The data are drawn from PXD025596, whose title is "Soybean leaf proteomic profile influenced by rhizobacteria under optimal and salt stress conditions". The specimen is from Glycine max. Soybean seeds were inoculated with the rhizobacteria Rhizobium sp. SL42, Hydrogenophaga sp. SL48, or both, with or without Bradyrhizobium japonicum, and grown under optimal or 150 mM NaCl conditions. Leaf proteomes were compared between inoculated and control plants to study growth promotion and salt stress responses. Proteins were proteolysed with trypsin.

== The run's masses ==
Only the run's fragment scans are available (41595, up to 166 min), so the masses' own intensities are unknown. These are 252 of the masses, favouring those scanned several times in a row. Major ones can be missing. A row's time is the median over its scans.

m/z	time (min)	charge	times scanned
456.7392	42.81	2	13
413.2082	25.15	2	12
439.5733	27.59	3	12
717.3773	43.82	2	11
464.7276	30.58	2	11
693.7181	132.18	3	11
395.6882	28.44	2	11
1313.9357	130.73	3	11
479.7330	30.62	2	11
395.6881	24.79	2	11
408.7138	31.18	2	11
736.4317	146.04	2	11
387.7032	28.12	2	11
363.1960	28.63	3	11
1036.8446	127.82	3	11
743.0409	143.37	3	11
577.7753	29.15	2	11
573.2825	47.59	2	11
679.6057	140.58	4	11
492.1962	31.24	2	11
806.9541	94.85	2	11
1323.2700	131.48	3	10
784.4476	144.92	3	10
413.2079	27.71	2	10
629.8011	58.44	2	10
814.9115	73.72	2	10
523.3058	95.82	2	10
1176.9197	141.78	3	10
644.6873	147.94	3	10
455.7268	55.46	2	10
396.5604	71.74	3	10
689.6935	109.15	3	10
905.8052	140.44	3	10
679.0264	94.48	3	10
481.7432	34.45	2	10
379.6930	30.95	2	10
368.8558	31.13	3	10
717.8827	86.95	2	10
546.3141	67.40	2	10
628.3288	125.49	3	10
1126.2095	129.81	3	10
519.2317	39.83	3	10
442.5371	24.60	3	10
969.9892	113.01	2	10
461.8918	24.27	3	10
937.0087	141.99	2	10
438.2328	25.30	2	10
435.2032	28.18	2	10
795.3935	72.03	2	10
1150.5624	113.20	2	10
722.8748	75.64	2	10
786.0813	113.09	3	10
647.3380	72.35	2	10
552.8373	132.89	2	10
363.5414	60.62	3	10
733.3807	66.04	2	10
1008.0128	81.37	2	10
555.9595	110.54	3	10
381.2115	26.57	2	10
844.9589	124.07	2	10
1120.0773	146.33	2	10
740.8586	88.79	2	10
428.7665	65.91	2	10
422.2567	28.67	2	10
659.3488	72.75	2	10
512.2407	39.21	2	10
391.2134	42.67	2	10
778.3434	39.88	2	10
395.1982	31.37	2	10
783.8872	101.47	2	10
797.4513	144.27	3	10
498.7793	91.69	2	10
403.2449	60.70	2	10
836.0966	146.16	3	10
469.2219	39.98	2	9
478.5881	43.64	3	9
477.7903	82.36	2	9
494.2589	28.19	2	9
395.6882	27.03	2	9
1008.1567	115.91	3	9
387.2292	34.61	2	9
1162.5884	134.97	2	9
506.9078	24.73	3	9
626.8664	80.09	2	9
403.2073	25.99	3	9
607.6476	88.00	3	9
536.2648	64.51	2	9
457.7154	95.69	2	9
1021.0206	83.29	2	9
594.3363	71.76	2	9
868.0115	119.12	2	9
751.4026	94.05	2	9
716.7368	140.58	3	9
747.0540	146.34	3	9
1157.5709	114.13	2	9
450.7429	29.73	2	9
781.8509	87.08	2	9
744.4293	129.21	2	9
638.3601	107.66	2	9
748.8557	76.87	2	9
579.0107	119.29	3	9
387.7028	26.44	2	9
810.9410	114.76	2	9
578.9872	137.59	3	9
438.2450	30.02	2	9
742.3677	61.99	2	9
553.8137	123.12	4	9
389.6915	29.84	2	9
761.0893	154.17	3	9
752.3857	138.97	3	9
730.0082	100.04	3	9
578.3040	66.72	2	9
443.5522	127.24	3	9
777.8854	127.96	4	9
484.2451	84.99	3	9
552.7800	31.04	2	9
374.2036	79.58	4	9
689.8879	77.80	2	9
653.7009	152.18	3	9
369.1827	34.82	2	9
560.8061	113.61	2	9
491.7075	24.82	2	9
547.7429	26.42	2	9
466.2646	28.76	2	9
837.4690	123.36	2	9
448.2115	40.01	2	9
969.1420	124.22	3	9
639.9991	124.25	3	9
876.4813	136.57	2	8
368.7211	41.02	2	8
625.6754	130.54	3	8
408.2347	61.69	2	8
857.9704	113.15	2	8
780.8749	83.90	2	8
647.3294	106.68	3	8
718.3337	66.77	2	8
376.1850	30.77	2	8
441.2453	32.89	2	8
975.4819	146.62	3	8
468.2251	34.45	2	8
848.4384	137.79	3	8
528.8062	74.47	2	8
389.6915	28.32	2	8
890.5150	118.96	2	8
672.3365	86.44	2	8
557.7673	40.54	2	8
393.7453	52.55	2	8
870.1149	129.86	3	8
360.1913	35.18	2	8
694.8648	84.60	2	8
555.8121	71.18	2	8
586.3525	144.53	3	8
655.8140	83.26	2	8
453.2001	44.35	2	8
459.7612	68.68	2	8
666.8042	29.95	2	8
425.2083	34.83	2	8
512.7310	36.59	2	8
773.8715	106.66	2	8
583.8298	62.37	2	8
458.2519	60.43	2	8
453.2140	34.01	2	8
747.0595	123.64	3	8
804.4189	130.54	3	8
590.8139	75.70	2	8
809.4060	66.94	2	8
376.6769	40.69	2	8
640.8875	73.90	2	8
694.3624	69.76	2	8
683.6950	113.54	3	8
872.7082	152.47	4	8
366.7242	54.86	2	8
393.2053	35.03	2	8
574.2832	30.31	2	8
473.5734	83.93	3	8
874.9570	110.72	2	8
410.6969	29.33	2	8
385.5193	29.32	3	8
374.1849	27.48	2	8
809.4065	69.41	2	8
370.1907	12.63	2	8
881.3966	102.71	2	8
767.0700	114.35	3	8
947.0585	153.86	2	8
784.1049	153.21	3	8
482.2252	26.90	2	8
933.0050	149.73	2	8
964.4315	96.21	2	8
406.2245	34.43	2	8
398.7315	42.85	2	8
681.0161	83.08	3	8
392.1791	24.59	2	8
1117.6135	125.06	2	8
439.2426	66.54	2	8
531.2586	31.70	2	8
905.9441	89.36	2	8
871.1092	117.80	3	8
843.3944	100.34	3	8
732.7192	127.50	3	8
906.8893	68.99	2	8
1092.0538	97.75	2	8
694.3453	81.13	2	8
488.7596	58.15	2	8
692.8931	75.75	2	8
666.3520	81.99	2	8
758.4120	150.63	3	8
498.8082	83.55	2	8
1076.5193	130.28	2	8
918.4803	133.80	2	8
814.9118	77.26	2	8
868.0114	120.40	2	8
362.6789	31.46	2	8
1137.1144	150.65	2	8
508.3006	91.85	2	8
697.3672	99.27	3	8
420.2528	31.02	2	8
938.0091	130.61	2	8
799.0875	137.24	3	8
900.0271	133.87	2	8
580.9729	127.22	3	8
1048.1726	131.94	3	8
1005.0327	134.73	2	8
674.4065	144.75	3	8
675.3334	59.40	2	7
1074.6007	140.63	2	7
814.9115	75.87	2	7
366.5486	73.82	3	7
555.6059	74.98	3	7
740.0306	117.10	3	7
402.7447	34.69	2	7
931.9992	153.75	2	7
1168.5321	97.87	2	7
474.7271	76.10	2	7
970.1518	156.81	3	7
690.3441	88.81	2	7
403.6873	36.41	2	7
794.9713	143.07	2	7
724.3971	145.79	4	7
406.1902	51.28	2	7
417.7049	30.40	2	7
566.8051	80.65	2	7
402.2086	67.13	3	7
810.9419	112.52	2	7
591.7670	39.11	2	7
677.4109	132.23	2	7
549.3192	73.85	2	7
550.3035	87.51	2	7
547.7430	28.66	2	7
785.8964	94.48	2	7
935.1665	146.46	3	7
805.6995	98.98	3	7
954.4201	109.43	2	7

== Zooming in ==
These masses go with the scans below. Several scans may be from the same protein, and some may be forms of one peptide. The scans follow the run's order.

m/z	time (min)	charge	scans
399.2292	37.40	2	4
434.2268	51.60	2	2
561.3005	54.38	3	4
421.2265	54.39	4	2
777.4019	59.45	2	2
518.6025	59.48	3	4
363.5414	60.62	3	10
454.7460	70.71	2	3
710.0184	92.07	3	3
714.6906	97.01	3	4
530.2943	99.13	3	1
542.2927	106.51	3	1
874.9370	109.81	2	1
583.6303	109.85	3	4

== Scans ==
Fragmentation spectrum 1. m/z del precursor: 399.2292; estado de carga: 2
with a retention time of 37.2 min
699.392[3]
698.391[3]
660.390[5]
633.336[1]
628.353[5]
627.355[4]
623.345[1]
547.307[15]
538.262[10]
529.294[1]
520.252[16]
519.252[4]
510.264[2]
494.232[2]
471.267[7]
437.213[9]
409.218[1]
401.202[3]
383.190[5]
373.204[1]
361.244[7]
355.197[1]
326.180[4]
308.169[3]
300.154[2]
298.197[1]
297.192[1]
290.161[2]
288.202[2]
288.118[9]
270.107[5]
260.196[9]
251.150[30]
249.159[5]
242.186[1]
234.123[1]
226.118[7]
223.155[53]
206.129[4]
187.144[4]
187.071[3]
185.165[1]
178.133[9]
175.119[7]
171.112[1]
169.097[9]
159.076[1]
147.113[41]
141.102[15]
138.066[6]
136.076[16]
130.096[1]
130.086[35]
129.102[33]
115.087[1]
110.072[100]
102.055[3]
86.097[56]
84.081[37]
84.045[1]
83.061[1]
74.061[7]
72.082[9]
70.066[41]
Explained peaks: 147.113 is y1, 260.196 is y2, 361.244 is y3, 547.307 is y5, 660.390 is y6, 251.150 is b2, 308.169 is b3, 437.213 is b4, 538.262 is b5, 129.102 is y1-18, 130.086 is y1-17, 242.186 is y2-18, 529.294 is y5-18, 290.161 is b3-18, 520.252 is b5-18, 633.336 is b6-18, 223.155 is a2, 409.218 is a4, 510.264 is a5, 159.076 is int. GE-28, 171.112 is int. IG, 187.071 is int. GE, 270.107 is int. GET-18, 288.118 is int. GET, 300.154 is int. IGE, 401.202 is int. IGET, 74.061 is T immonium, 84.045 is E-18 immonium, 84.081 is K-17 immonium, 86.097 is L/I immonium, 102.055 is E immonium, 110.072 is H immonium
Candidate: HIGETLK
Match probability: 0.99
From: Peroxiredoxin Q, chloroplastic (LOC100306216, I1LY94)

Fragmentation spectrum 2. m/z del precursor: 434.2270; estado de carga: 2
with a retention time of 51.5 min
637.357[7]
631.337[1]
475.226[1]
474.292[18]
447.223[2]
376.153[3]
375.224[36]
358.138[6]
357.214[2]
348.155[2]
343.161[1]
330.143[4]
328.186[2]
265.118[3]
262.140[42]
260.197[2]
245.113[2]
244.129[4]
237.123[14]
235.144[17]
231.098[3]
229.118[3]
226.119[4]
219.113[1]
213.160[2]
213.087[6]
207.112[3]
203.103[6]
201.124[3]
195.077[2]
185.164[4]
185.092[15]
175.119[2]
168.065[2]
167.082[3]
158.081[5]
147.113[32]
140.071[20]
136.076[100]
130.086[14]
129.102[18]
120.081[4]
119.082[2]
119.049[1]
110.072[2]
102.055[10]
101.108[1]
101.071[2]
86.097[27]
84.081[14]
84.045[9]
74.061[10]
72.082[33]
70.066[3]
Explained peaks: 147.113 is y1, 262.140 is y2, 375.224 is y3, 474.292 is y4, 637.357 is y5, 231.098 is b2, 129.102 is y1-18, 130.086 is y1-17, 244.129 is y2-18, 245.113 is y2-17, 357.214 is y3-18, 213.087 is b2-18, 376.153 is b3-18, 102.055 is a1, 203.103 is a2, 185.164 is int. VL-28, 201.124 is int. LD-28, 213.160 is int. VL, 229.118 is int. LD, 237.123 is int. TY-28, 265.118 is int. TY, 328.186 is int. VLD, 72.082 is V immonium, 74.061 is T immonium, 84.045 is E-18 immonium, 84.081 is K-17 immonium, 86.097 is L/I immonium, 101.108 is K immonium, 136.076 is Y immonium
Candidate: ETYVLDK
Match probability: 0.98
From: Peroxiredoxin Q, chloroplastic (LOC100306216, I1LY94)

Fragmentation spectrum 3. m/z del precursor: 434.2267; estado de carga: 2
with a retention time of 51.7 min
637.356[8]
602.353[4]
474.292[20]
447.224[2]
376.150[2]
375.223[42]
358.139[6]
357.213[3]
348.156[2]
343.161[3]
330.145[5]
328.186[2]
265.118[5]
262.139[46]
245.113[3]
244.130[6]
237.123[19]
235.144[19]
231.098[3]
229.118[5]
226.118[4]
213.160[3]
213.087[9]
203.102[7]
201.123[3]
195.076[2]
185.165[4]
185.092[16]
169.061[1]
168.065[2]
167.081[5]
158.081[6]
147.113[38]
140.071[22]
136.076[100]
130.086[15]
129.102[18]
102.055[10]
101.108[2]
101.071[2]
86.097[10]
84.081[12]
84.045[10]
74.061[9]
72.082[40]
Same precursor as scan 2 and at about the same time. Shared peaks include that scan's b2, y1, y2, y3, y4 and y5.
Explained peaks: 147.113 is y1, 262.139 is y2, 375.223 is y3, 474.292 is y4, 637.356 is y5, 231.098 is b2, 129.102 is y1-18, 130.086 is y1-17, 244.130 is y2-18, 245.113 is y2-17, 357.213 is y3-18, 213.087 is b2-18, 376.150 is b3-18, 102.055 is a1, 203.102 is a2, 185.165 is int. VL-28, 201.123 is int. LD-28, 213.160 is int. VL, 229.118 is int. LD, 237.123 is int. TY-28, 265.118 is int. TY, 328.186 is int. VLD, 72.082 is V immonium, 74.061 is T immonium, 84.045 is E-18 immonium, 84.081 is K-17 immonium, 86.097 is L/I immonium, 101.108 is K immonium, 136.076 is Y immonium
Candidate: ETYVLDK
Match probability: 0.99
From: Peroxiredoxin Q, chloroplastic (LOC100306216, I1LY94)

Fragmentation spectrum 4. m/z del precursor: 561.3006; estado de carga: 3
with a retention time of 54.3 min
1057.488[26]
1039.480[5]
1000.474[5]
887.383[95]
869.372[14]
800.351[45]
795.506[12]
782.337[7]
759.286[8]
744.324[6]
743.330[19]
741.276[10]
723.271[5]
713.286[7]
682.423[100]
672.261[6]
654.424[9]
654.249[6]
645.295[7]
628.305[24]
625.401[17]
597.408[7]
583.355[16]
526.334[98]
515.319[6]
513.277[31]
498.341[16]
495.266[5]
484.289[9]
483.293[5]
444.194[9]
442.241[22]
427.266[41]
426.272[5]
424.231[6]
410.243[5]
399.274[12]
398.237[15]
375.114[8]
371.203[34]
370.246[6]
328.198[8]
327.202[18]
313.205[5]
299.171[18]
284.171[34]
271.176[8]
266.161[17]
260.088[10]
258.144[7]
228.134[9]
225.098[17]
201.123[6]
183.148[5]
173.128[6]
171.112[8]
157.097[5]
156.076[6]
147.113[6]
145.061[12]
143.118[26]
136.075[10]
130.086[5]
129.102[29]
Explained peaks: 147.113 is y1, 284.171 is y2, 371.203 is y3, 442.241 is y4, 513.277 is y5, 628.305 is y6, 743.330 is y7, 800.351 is y8, 887.383 is y9, 444.194 is y9(2+), 1000.474 is y10, 1057.488 is y11, 328.198 is b4, 427.266 is b5, 526.334 is b6, 625.401 is b7, 313.205 is b7(2+), 682.423 is b8, 795.506 is b9, 129.102 is y1-18, 130.086 is y1-17, 266.161 is y2-18, 424.231 is y4-18, 495.266 is y5-18, 782.337 is y8-18, 869.372 is y9-18, 1039.480 is y11-18, 410.243 is b5-17, 399.274 is a5, 498.341 is a6, 597.408 is a7, 654.424 is a8, 143.118 is int. AV-28, 145.061 is int. SG, 157.097 is int. VG, 171.112 is int. AV, 173.128 is int. IS-28, 201.123 is int. IS, 225.098 is int. SH, 228.134 is int. GAV, 258.144 is int. GIS, 260.088 is int. SGD, 299.171 is int. AGAV, 327.202 is int. GAVV, 375.114 is int. SGDD
Candidate: KAGAVVVGISGDDAASHK
Match probability: 0.99
From: Peroxiredoxin Q, chloroplastic (LOC100306216, I1LY94)

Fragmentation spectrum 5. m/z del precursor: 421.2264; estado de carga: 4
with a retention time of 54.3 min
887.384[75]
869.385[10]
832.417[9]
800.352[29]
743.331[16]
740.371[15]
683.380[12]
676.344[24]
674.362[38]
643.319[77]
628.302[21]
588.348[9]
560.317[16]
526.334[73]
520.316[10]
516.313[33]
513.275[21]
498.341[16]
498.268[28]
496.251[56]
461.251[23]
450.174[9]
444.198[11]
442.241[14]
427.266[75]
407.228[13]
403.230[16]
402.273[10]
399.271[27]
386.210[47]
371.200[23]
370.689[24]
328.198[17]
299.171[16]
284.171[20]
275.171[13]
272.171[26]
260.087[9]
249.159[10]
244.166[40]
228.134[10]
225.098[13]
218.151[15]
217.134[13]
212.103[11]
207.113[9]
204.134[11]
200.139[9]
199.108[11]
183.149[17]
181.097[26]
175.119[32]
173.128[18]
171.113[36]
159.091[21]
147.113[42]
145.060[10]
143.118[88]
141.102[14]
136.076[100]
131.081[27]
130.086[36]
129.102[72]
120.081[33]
The same neutral mass as scan 4, in a different charge state and at about the same time. Recurring here: that scan's y3, y4, y5, y6, y7, y8, y9 and y9(2+).
Explained peaks: 147.113 is y1, 284.171 is y2, 371.200 is y3, 442.241 is y4, 513.275 is y5, 628.302 is y6, 743.331 is y7, 800.352 is y8, 887.384 is y9, 444.198 is y9(2+), 200.139 is b2, 328.198 is b4, 427.266 is b5, 526.334 is b6, 129.102 is y1-18, 130.086 is y1-17, 496.251 is y5-17, 120.081 is b3-18(2+), 399.271 is a5, 498.341 is a6, 228.134 is int. GAV, 260.087 is int. SGD, 299.171 is int. AGAV
Candidate: KAGAVVVGISGDDAASHK
Match probability: 0.99
From: Peroxiredoxin Q, chloroplastic (LOC100306216, I1LY94)

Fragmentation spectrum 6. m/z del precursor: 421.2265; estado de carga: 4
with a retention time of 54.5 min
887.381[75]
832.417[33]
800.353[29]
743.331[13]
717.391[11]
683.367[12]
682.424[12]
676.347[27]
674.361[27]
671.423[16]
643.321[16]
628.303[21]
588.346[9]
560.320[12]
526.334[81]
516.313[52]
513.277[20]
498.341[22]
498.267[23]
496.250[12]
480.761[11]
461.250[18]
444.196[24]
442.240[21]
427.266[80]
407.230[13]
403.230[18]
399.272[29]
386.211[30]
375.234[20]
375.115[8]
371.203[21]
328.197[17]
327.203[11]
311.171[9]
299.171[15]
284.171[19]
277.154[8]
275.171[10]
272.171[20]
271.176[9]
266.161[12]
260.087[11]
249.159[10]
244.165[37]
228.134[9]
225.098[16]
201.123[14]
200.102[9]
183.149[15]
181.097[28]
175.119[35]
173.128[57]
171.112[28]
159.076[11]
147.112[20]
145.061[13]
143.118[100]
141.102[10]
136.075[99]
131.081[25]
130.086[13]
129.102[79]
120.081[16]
The same precursor as scan 5 and at about the same time. Recurring here: that scan's y3, y4, y5, y6, y7, y8, y9 and y9(2+).
Explained peaks: 147.112 is y1, 284.171 is y2, 371.203 is y3, 442.240 is y4, 513.277 is y5, 628.303 is y6, 743.331 is y7, 800.353 is y8, 887.381 is y9, 444.196 is y9(2+), 328.197 is b4, 427.266 is b5, 526.334 is b6, 682.424 is b8, 129.102 is y1-18, 130.086 is y1-17, 266.161 is y2-18, 496.250 is y5-17, 120.081 is b3-18(2+), 311.171 is b4-17, 399.272 is a5, 498.341 is a6, 200.102 is int. AGA, 228.134 is int. GAV, 260.087 is int. SGD, 299.171 is int. AGAV, 327.203 is int. GAVV, 375.115 is int. SGDD
Candidate: KAGAVVVGISGDDAASHK
Match probability: 0.99
From: Peroxiredoxin Q, chloroplastic (LOC100306216, I1LY94)

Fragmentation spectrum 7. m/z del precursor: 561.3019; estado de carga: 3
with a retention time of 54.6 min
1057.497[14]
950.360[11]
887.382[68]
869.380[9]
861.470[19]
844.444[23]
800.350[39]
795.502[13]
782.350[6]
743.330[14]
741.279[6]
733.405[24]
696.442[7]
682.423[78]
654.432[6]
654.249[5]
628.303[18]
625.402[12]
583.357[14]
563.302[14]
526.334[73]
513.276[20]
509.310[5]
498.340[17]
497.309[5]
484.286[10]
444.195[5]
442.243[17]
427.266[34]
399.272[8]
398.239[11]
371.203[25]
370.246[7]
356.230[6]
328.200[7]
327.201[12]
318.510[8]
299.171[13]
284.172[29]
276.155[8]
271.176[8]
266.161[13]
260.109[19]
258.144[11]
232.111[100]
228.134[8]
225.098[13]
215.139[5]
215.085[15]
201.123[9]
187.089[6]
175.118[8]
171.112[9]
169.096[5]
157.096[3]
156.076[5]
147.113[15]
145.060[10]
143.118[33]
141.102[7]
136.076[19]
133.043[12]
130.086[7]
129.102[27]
The same precursor as scan 4 and at about the same time. Recurring here: that scan's y4, y5, y6, y7, y8, y9, y9(2+) and y11.
Explained peaks: 147.113 is y1, 284.172 is y2, 371.203 is y3, 442.243 is y4, 513.276 is y5, 628.303 is y6, 743.330 is y7, 800.350 is y8, 887.382 is y9, 444.195 is y9(2+), 1057.497 is y11, 328.200 is b4, 427.266 is b5, 526.334 is b6, 625.402 is b7, 682.423 is b8, 795.502 is b9, 129.102 is y1-18, 130.086 is y1-17, 266.161 is y2-18, 869.380 is y9-18, 509.310 is b6-17, 399.272 is a5, 498.340 is a6, 654.432 is a8, 143.118 is int. AV-28, 145.060 is int. SG, 157.096 is int. VG, 171.112 is int. AV, 201.123 is int. IS, 225.098 is int. SH, 228.134 is int. GAV, 258.144 is int. GIS, 299.171 is int. AGAV, 327.201 is int. GAVV
Candidate: KAGAVVVGISGDDAASHK
Match probability: 0.99
From: Peroxiredoxin Q, chloroplastic (LOC100306216, I1LY94)

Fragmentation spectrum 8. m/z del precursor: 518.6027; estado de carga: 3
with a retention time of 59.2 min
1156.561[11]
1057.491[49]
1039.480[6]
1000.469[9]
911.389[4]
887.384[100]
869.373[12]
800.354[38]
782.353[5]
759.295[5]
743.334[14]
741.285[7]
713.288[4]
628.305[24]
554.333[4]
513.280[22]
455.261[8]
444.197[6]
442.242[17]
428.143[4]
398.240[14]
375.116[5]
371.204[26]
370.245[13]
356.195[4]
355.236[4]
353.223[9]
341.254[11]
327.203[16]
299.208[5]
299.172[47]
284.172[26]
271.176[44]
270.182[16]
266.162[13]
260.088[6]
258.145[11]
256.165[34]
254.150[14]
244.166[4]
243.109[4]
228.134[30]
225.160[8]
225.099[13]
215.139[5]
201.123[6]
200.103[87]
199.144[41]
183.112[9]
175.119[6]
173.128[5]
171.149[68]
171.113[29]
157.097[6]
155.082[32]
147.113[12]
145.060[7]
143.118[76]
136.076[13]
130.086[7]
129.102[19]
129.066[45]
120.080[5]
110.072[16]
Against scan 5, this peptide measures about 128.09 Da lighter. Recurring here: scan 5's y3, y4, y5, y6, y7, y8, y9 and y9(2+). Shifted by that mass: scan 5's b4 to 200.103 (b3 here), b5 to 299.172 (b4 here), b6 to 398.240 (b5 here).
Explained peaks: 147.113 is y1, 284.172 is y2, 371.204 is y3, 442.242 is y4, 513.280 is y5, 628.305 is y6, 743.334 is y7, 800.354 is y8, 887.384 is y9, 444.197 is y9(2+), 1000.469 is y10, 1057.491 is y11, 1156.561 is y12, 129.066 is b2, 200.103 is b3, 299.172 is b4, 398.240 is b5, 554.333 is b7, 129.102 is y1-18, 130.086 is y1-17, 266.162 is y2-18, 869.373 is y9-18, 1039.480 is y11-18, 271.176 is a4, 370.245 is a5, 143.118 is int. AV-28, 145.060 is int. SG, 157.097 is int. VG, 171.113 is int. AV, 171.149 is int. VV-28, 173.128 is int. IS-28, 183.112 is int. IS-18, 199.144 is int. VV, 201.123 is int. IS, 225.099 is int. SH, 228.134 is int. GAV, 256.165 is int. VVG, 258.145 is int. GIS, 260.088 is int. SGD, 270.182 is int. AVV, 327.203 is int. GAVV, 355.236 is int. VVVG, 375.116 is int. SGDD, 110.072 is H immonium
Candidate: AGAVVVGISGDDAASHK
Match probability: 0.99
From: Peroxiredoxin Q, chloroplastic (LOC100306216, I1LY94)

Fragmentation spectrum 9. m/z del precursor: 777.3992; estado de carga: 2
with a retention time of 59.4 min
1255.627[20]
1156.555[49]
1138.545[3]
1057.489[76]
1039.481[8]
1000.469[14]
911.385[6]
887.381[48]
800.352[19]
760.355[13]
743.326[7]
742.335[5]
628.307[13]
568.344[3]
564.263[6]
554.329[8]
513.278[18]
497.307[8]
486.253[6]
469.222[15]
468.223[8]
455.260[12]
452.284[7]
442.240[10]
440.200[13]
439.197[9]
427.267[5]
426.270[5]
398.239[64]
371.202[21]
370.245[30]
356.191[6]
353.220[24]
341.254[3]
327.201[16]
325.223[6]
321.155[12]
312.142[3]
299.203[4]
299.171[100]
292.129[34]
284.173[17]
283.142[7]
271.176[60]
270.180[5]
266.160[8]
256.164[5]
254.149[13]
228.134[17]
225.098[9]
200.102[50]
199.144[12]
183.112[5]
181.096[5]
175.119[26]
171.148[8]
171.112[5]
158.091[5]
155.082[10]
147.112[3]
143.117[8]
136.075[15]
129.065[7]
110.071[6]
The same neutral mass as scan 8, in a different charge state and at about the same time. Recurring here: that scan's y5, y6, y7, y8, y9, y10, y11 and y12.
Explained peaks: 147.112 is y1, 284.173 is y2, 371.202 is y3, 442.240 is y4, 513.278 is y5, 628.307 is y6, 743.326 is y7, 800.352 is y8, 887.381 is y9, 1000.469 is y10, 1057.489 is y11, 1156.555 is y12, 1255.627 is y13, 129.065 is b2, 200.102 is b3, 299.171 is b4, 398.239 is b5, 497.307 is b6, 554.329 is b7, 266.160 is y2-18, 1039.481 is y11-18, 1138.545 is y12-18, 271.176 is a4, 370.245 is a5, 143.117 is int. AV-28, 171.112 is int. AV, 171.148 is int. VV-28, 199.144 is int. VV, 225.098 is int. SH, 228.134 is int. GAV, 256.164 is int. VVG, 270.180 is int. AVV, 327.201 is int. GAVV, 110.071 is H immonium
Candidate: AGAVVVGISGDDAASHK
Match probability: 0.99
From: Peroxiredoxin Q, chloroplastic (LOC100306216, I1LY94)

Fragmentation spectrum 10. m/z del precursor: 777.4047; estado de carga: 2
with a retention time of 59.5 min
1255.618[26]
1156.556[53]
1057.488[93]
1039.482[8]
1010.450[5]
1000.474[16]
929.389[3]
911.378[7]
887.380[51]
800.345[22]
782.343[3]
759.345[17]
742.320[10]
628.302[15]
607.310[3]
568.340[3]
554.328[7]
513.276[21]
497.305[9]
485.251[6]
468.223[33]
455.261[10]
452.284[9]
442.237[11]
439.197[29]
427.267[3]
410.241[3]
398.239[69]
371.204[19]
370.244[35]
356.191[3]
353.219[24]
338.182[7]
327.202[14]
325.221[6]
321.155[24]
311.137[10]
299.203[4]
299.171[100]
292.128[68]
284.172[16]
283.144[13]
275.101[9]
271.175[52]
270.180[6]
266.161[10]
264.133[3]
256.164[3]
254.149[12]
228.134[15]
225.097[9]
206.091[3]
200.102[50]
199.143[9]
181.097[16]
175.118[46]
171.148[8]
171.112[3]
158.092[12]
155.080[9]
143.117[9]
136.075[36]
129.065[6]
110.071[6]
The same neutral mass as scan 8, at another charge and at about the same time. Recurring here: that scan's y4, y5, y6, y8, y9, y10, y11 and y12.
Explained peaks: 284.172 is y2, 371.204 is y3, 442.237 is y4, 513.276 is y5, 628.302 is y6, 800.345 is y8, 887.380 is y9, 1000.474 is y10, 1057.488 is y11, 1156.556 is y12, 1255.618 is y13, 129.065 is b2, 200.102 is b3, 299.171 is b4, 398.239 is b5, 497.305 is b6, 554.328 is b7, 266.161 is y2-18, 782.343 is y8-18, 1039.482 is y11-18, 271.175 is a4, 370.244 is a5, 143.117 is int. AV-28, 171.112 is int. AV, 171.148 is int. VV-28, 199.143 is int. VV, 225.097 is int. SH, 228.134 is int. GAV, 256.164 is int. VVG, 270.180 is int. AVV, 327.202 is int. GAVV, 110.071 is H immonium
Candidate: AGAVVVGISGDDAASHK
Match probability: 0.90
From: Peroxiredoxin Q, chloroplastic (LOC100306216, I1LY94)

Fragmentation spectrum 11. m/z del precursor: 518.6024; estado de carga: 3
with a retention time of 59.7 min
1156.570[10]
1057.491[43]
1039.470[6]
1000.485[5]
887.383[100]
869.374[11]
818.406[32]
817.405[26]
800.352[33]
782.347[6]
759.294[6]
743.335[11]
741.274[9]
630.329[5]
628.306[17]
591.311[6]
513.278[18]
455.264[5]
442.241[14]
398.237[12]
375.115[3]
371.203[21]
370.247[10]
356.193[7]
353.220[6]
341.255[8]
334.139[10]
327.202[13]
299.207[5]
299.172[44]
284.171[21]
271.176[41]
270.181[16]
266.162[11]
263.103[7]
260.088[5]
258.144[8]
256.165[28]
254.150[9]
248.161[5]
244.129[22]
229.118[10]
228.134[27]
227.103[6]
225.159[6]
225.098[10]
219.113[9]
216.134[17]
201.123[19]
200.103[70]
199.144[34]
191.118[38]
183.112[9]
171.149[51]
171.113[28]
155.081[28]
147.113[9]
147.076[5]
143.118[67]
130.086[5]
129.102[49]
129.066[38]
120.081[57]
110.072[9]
Same precursor as scan 8 and at about the same time. The peaks in common include scan 8's y4, y5, y6, y7, y8, y9, y11 and y12.
Explained peaks: 147.113 is y1, 284.171 is y2, 371.203 is y3, 442.241 is y4, 513.278 is y5, 628.306 is y6, 743.335 is y7, 800.352 is y8, 887.383 is y9, 1057.491 is y11, 1156.570 is y12, 129.066 is b2, 200.103 is b3, 299.172 is b4, 398.237 is b5, 129.102 is y1-18, 130.086 is y1-17, 266.162 is y2-18, 782.347 is y8-18, 869.374 is y9-18, 1039.470 is y11-18, 271.176 is a4, 370.247 is a5, 228.134 is int. GAV, 256.165 is int. VVG, 258.144 is int. GIS, 260.088 is int. SGD, 270.181 is int. AVV, 327.202 is int. GAVV, 375.115 is int. SGDD, 110.072 is H immonium
Candidate: AGAVVVGISGDDAASHK
Match probability: 0.99
From: Peroxiredoxin Q, chloroplastic (LOC100306216, I1LY94)

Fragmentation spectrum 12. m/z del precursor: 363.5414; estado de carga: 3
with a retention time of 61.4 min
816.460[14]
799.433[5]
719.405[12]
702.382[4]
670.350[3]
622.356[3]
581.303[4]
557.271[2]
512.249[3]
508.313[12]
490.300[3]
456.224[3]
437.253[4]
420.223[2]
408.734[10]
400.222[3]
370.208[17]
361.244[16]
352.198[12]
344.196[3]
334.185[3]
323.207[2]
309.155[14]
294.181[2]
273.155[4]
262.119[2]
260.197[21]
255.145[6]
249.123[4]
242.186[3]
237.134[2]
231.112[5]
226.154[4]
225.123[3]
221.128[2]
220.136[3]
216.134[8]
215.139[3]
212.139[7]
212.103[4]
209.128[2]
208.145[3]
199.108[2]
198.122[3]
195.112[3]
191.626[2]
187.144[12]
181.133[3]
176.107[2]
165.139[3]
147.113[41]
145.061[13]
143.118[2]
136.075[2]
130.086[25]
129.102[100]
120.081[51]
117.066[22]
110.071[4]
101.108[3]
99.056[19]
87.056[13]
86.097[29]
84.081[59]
Explained peaks: 147.113 is y1, 260.197 is y2, 361.244 is y3, 508.313 is y4, 622.356 is y5, 719.405 is y6, 816.460 is y7, 408.734 is y7(2+), 145.061 is b2, 273.155 is b3, 370.208 is b4, 581.303 is b6, 129.102 is y1-18, 130.086 is y1-17, 242.186 is y2-18, 490.300 is y4-18, 702.382 is y6-17, 799.433 is y7-17, 400.222 is y7-17(2+), 255.145 is b3-18, 352.198 is b4-18, 117.066 is a2, 187.144 is int. TL-28, 195.112 is int. PP, 198.122 is int. SK-18, 212.103 is int. PN, 215.139 is int. TL, 216.134 is int. SK, 221.128 is int. FT-28, 226.154 is int. KP, 231.112 is int. FT-18, 249.123 is int. FT, 262.119 is int. NF, 309.155 is int. PPN, 323.207 is int. KPP, 437.253 is int. KPPN, 456.224 is int. PPNF, 557.271 is int. PPNFT, 84.081 is K-17 immonium, 86.097 is L/I immonium, 87.056 is N immonium, 101.108 is K immonium, 120.081 is F immonium
Candidate: GSKPPNFTLK
Match probability: 0.99
From: Peroxiredoxin Q, chloroplastic (LOC100306216, I1LY94)

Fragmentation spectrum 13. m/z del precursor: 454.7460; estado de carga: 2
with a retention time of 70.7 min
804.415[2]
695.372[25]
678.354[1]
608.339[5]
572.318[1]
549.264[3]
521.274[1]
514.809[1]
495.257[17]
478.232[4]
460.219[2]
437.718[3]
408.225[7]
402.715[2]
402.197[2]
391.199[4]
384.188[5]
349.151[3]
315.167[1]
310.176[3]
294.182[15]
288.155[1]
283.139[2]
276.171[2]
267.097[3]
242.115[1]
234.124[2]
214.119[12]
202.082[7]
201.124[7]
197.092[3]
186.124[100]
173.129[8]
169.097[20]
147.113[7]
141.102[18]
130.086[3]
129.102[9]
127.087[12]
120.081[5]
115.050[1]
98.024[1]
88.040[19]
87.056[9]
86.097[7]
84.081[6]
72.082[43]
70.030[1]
Explained peaks: 147.113 is y1, 294.182 is y2, 408.225 is y3, 495.257 is y4, 608.339 is y5, 695.372 is y6, 214.119 is b2, 129.102 is y1-18, 130.086 is y1-17, 276.171 is y2-18, 391.199 is y3-17, 478.232 is y4-17, 197.092 is b2-17, 283.139 is b3-18, 87.056 is a1, 186.124 is a2, 173.129 is int. SL-28, 201.124 is int. SL, 202.082 is int. SN, 288.155 is int. SLS, 315.167 is int. LSN, 349.151 is int. SNF, 402.197 is int. SLSN, 72.082 is V immonium, 84.081 is K-17 immonium, 86.097 is L/I immonium, 120.081 is F immonium
Candidate: NVSLSNFK
Match probability: 0.99
From: Peroxiredoxin Q, chloroplastic (LOC100306216, I1LY94)

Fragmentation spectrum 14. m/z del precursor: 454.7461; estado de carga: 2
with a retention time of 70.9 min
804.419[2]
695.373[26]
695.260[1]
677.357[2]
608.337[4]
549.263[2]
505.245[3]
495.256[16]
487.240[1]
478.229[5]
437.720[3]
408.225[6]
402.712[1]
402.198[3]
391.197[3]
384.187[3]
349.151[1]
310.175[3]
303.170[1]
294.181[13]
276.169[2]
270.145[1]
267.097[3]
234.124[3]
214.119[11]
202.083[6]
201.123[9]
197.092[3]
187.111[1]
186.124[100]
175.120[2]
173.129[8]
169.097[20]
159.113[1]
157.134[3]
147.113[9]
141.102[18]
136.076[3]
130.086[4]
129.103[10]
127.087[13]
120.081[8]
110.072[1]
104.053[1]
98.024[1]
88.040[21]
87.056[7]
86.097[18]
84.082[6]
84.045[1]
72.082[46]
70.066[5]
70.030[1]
The same precursor as scan 13 and at about the same time. Shared peaks include scan 13's b2, y1, y2, y3, y4, y5 and y6.
Explained peaks: 147.113 is y1, 294.181 is y2, 408.225 is y3, 495.256 is y4, 608.337 is y5, 695.373 is y6, 214.119 is b2, 129.103 is y1-18, 130.086 is y1-17, 276.169 is y2-18, 391.197 is y3-17, 478.229 is y4-17, 677.357 is y6-18, 197.092 is b2-17, 87.056 is a1, 186.124 is a2, 173.129 is int. SL-28, 201.123 is int. SL, 202.083 is int. SN, 349.151 is int. SNF, 402.198 is int. SLSN, 72.082 is V immonium, 84.082 is K-17 immonium, 86.097 is L/I immonium, 120.081 is F immonium
Candidate: NVSLSNFK
Match probability: 0.99
From: Peroxiredoxin Q, chloroplastic (LOC100306216, I1LY94)

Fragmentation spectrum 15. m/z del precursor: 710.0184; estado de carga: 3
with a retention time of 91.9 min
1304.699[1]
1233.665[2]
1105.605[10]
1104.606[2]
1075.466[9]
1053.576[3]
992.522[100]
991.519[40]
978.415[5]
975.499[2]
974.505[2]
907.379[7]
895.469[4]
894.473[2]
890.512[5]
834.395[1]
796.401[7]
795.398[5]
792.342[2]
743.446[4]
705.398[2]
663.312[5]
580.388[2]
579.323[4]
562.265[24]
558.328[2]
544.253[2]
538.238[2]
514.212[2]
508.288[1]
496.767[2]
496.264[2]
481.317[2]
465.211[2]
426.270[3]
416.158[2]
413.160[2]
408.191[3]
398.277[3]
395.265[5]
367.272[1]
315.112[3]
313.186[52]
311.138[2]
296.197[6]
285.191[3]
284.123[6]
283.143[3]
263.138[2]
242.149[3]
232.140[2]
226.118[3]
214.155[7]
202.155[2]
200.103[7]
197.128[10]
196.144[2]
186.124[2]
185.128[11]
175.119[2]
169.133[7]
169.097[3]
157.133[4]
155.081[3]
Explained peaks: 408.191 is y3, 465.211 is y4, 562.265 is y5, 663.312 is y6, 907.379 is y8, 978.415 is y9, 1075.466 is y10, 538.238 is y10(2+), 186.124 is b2, 481.317 is b5, 580.388 is b6, 743.446 is b7, 890.512 is b8, 1053.576 is b9, 544.253 is y5-18, 169.097 is b2-17
Candidate: GKPVVVYFYPADETPGC(cam)TK
Match probability: 0.99
From: Peroxiredoxin Q, chloroplastic (LOC100306216, I1LY94)
Likely interfering peptide: IAQIPVSEAYLGR [z=2] - 175.119 is y1, 185.128 is b2, 232.140 is y2, 313.186 is b3, 426.270 is b4, 508.288 is y4, 579.323 is y5, 795.398 is y7, 991.519 is y9, 1104.606 is y10

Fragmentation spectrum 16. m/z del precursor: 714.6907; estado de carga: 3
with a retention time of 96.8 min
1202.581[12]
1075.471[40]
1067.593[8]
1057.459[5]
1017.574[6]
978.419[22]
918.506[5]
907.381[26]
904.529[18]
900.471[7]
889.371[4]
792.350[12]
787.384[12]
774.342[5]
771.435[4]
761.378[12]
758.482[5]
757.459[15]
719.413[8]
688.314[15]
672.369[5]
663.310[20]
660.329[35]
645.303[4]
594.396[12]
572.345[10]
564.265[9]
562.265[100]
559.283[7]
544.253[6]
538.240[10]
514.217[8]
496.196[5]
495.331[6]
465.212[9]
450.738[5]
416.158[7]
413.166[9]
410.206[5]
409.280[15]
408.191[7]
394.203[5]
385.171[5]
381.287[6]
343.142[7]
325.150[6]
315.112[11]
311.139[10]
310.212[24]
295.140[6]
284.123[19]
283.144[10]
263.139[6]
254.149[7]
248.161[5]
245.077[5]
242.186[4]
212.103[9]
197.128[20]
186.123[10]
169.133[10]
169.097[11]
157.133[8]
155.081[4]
Explained peaks: 248.161 is y2, 408.191 is y3, 465.212 is y4, 562.265 is y5, 663.310 is y6, 792.350 is y7, 907.381 is y8, 978.419 is y9, 1075.471 is y10, 538.240 is y10(2+), 186.123 is b2, 495.331 is b5, 594.396 is b6, 757.459 is b7, 904.529 is b8, 1067.593 is b9, 544.253 is y5-18, 645.303 is y6-18, 774.342 is y7-18, 889.371 is y8-18, 1057.459 is y10-18, 169.097 is b2-17, 155.081 is int. PG, 169.133 is int. PV-28, 197.128 is int. PV, 245.077 is int. DE, 263.139 is int. VY, 283.144 is int. YF-28, 284.123 is int. PAD, 310.212 is int. PVI, 311.139 is int. YF, 315.112 is int. PGC(cam), 385.171 is int. ETPG, 409.280 is int. PVIV, 410.206 is int. VYF, 413.166 is int. PADE, 416.158 is int. TPGC(cam), 514.217 is int. PADET, 572.345 is int. PVIVY, 719.413 is int. PVIVYF
Candidate: GKPVIVYFYPADETPGC(cam)TK
Match probability: 0.99
From: a variant or close relative of Peroxiredoxin Q, chloroplastic (LOC100306216, I1LY94)

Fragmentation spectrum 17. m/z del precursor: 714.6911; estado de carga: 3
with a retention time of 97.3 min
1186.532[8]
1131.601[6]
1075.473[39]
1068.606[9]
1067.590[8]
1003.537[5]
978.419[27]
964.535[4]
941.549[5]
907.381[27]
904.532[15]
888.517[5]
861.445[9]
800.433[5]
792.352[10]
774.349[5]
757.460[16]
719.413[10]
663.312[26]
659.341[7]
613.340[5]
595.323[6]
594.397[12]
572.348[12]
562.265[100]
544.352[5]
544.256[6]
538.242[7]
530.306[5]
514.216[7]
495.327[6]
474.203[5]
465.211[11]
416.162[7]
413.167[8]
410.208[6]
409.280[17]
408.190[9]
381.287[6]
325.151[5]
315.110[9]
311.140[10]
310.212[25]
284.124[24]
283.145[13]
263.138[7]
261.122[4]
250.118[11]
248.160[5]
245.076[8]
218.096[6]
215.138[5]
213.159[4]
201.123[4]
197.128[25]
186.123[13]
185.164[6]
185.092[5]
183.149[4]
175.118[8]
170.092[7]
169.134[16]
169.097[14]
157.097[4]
Same precursor as scan 16 and at about the same time. The peaks in common include scan 16's y4, y5, y6, y7, y8, y9, y10 and y10(2+).
Explained peaks: 248.160 is y2, 408.190 is y3, 465.211 is y4, 562.265 is y5, 663.312 is y6, 792.352 is y7, 907.381 is y8, 978.419 is y9, 1075.473 is y10, 538.242 is y10(2+), 186.123 is b2, 495.327 is b5, 594.397 is b6, 757.460 is b7, 904.532 is b8, 1067.590 is b9, 544.256 is y5-18, 774.349 is y7-18, 169.097 is b2-17, 169.134 is int. PV-28, 185.164 is int. VI-28, 197.128 is int. PV, 213.159 is int. VI, 245.076 is int. DE, 261.122 is int. YP, 263.138 is int. VY, 283.145 is int. YF-28, 284.124 is int. PAD, 310.212 is int. PVI, 311.140 is int. YF, 315.110 is int. PGC(cam), 409.280 is int. PVIV, 410.208 is int. VYF, 413.167 is int. PADE, 416.162 is int. TPGC(cam), 474.203 is int. YFY, 514.216 is int. PADET, 719.413 is int. PVIVYF
Candidate: GKPVIVYFYPADETPGC(cam)TK
Match probability: 0.99
From: a variant or close relative of Peroxiredoxin Q, chloroplastic (LOC100306216, I1LY94)

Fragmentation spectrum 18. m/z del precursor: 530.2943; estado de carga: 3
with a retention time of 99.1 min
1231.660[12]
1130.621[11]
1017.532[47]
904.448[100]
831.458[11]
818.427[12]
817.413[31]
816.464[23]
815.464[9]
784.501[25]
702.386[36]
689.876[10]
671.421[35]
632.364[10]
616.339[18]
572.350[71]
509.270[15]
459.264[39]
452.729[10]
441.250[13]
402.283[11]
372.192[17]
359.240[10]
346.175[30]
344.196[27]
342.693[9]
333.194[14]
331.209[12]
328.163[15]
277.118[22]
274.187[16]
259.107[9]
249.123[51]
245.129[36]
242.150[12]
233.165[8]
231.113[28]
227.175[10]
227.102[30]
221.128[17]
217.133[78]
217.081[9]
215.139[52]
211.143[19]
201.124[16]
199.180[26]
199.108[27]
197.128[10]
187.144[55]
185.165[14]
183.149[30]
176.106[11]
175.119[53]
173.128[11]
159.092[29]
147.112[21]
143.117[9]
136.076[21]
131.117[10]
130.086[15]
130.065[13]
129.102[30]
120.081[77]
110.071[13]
Explained peaks: 175.119 is y1, 274.187 is y2, 402.283 is y3, 702.386 is y6, 817.413 is y7, 904.448 is y8, 452.729 is y8(2+), 1017.532 is y9, 509.270 is y9(2+), 1130.621 is y10, 1231.660 is y11, 616.339 is y11(2+), 689.876 is y12(2+), 211.143 is b2, 459.264 is b4, 572.350 is b5, 342.693 is y6-18(2+), 441.250 is b4-18, 183.149 is a2, 328.163 is int. PFT-18, 346.175 is int. PFT, 120.081 is F immonium
Candidate: LPFTLLSDEGNKVR
Match probability: 0.99
From: Peroxiredoxin Q, chloroplastic (LOC100306216, I1LY94)

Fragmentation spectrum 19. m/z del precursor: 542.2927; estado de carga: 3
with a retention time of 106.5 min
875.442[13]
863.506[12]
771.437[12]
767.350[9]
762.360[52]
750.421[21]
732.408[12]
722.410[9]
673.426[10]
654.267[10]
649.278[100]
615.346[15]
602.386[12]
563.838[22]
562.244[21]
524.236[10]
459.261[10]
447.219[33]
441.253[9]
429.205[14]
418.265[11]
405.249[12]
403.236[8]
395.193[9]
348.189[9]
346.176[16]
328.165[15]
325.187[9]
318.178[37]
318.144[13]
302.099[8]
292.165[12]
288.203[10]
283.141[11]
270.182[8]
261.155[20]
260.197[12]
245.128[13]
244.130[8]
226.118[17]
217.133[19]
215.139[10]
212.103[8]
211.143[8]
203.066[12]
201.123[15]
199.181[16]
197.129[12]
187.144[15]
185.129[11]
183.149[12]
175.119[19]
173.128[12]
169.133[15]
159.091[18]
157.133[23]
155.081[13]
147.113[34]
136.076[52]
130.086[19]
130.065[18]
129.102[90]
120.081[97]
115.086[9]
Explained peaks: 147.113 is y1, 261.155 is y2, 318.178 is y3, 447.219 is y4, 562.244 is y5, 649.278 is y6, 762.360 is y7, 875.442 is y8, 292.165 is b2, 405.249 is b3, 325.187 is b5(2+), 750.421 is b6, 863.506 is b7, 129.102 is y1-18, 130.086 is y1-17, 244.130 is y2-17, 429.205 is y4-18, 732.408 is b6-18, 173.128 is int. LS-28, 183.149 is int. LP-28, 187.144 is int. TL-28, 197.129 is int. TL-18, 201.123 is int. LS, 203.066 is int. SD, 211.143 is int. LP, 215.139 is int. TL, 217.133 is int. PF-28, 245.128 is int. PF, 302.099 is int. DEG, 328.165 is int. PFT-18, 346.176 is int. PFT, 459.261 is int. LPFT, 120.081 is F immonium, 136.076 is Y immonium
Candidate: YKLPFTLLSDEGNK
Match probability: 0.99
From: Peroxiredoxin Q, chloroplastic (LOC100306216, I1LY94)

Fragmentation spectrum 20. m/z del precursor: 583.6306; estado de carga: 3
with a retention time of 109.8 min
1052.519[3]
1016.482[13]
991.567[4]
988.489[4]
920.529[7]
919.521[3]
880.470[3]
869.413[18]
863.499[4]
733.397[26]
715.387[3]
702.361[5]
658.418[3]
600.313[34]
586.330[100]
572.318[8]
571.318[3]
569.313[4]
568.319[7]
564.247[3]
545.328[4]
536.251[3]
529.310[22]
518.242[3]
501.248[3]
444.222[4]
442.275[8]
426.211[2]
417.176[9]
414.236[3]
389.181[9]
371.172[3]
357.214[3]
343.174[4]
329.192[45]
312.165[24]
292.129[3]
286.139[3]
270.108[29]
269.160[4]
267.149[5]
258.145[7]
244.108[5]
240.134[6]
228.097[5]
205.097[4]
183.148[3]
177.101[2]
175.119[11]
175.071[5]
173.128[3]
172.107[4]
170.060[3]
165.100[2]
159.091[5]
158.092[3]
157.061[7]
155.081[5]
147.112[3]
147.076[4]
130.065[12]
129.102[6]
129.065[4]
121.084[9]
Explained peaks: 175.119 is y1, 329.192 is y3, 165.100 is y3(2+), 442.275 is y4, 529.310 is y5, 586.330 is y6, 733.397 is y7, 880.470 is y8, 1052.519 is y10, 258.145 is b2, 444.222 is b3, 501.248 is b4, 600.313 is b5, 869.413 is b8, 1016.482 is b9, 158.092 is y1-17, 312.165 is y3-17, 568.319 is y6-18, 715.387 is y7-18, 518.242 is y10-17(2+), 240.134 is b2-18, 426.211 is b3-18, 572.318 is a5, 988.489 is a9, 155.081 is int. PG, 177.101 is int. FG-28, 205.097 is int. FG, 244.108 is int. WG, 270.108 is int. PGD, 292.129 is int. FGS, 343.174 is int. WGV, 417.176 is int. PGDF, 564.247 is int. PGDFF, 159.091 is W immonium
Candidate: KEWGVPGDFFGSLPGR
Match probability: 0.99
From: Peroxiredoxin Q, chloroplastic (LOC100306216, I1LY94)

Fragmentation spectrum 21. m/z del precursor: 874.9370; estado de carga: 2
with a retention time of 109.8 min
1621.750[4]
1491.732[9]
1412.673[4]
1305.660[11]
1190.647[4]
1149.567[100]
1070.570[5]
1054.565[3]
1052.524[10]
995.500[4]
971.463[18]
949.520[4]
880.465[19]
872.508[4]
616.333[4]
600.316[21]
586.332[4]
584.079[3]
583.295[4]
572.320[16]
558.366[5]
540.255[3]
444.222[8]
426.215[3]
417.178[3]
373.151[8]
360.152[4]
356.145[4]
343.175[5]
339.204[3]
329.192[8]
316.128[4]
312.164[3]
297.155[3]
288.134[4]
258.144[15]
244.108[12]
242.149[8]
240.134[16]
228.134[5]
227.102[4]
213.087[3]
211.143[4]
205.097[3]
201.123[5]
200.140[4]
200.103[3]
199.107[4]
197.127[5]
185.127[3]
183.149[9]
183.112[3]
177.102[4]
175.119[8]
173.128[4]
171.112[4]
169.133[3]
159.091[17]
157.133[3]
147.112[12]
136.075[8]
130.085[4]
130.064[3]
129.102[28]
Same neutral mass as scan 20, in a different charge state and at about the same time. Shared peaks include that scan's b2, b3, b5, y1, y3, y6, y8 and y10.
Explained peaks: 175.119 is y1, 329.192 is y3, 586.332 is y6, 880.465 is y8, 995.500 is y9, 1052.524 is y10, 1149.567 is y11, 1305.660 is y13, 1491.732 is y14, 258.144 is b2, 444.222 is b3, 600.316 is b5, 312.164 is y3-17, 240.134 is b2-18, 426.215 is b3-18, 572.320 is a5, 169.133 is int. VP-28, 173.128 is int. SL-28, 177.102 is int. FG-28, 183.112 is int. SL-18, 183.149 is int. LP-28, 197.127 is int. VP, 201.123 is int. SL, 205.097 is int. FG, 211.143 is int. LP, 244.108 is int. WG, 288.134 is int. EW-28, 316.128 is int. EW, 343.175 is int. WGV, 373.151 is int. EWG, 417.178 is int. PGDF, 159.091 is W immonium
Candidate: KEWGVPGDFFGSLPGR
Match probability: 0.90
From: Peroxiredoxin Q, chloroplastic (LOC100306216, I1LY94)

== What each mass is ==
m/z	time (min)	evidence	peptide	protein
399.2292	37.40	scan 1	HIGETLK	Peroxiredoxin Q, chloroplastic (I1LY94)
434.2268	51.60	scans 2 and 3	ETYVLDK	Peroxiredoxin Q, chloroplastic (I1LY94)
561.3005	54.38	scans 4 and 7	KAGAVVVGISGDDAASHK	Peroxiredoxin Q, chloroplastic (I1LY94)
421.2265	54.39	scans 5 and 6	KAGAVVVGISGDDAASHK	Peroxiredoxin Q, chloroplastic (I1LY94)
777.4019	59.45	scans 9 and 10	AGAVVVGISGDDAASHK	Peroxiredoxin Q, chloroplastic (I1LY94)
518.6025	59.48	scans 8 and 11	AGAVVVGISGDDAASHK	Peroxiredoxin Q, chloroplastic (I1LY94)
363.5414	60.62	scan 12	GSKPPNFTLK	Peroxiredoxin Q, chloroplastic (I1LY94)
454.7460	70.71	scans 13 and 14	NVSLSNFK	Peroxiredoxin Q, chloroplastic (I1LY94)
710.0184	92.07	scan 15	GKPVVVYFYPADETPGC(cam)TK	Peroxiredoxin Q, chloroplastic (I1LY94)
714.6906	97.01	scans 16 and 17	GKPVIVYFYPADETPGC(cam)TK	a variant or close relative of Peroxiredoxin Q, chloroplastic (I1LY94)
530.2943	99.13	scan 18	LPFTLLSDEGNKVR	Peroxiredoxin Q, chloroplastic (I1LY94)
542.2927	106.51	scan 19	YKLPFTLLSDEGNK	Peroxiredoxin Q, chloroplastic (I1LY94)
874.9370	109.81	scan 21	KEWGVPGDFFGSLPGR	Peroxiredoxin Q, chloroplastic (I1LY94)
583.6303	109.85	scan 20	KEWGVPGDFFGSLPGR	Peroxiredoxin Q, chloroplastic (I1LY94)

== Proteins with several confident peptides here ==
- Scans 1, 2, 3, 4, 5, 6, 7, 8, 9, 10, 11, 12, 13, 14, 15, 16, 17, 18, 19, 20 and 21: 11 peptides of Peroxiredoxin Q, chloroplastic (LOC100306216, I1LY94) or of its close relatives.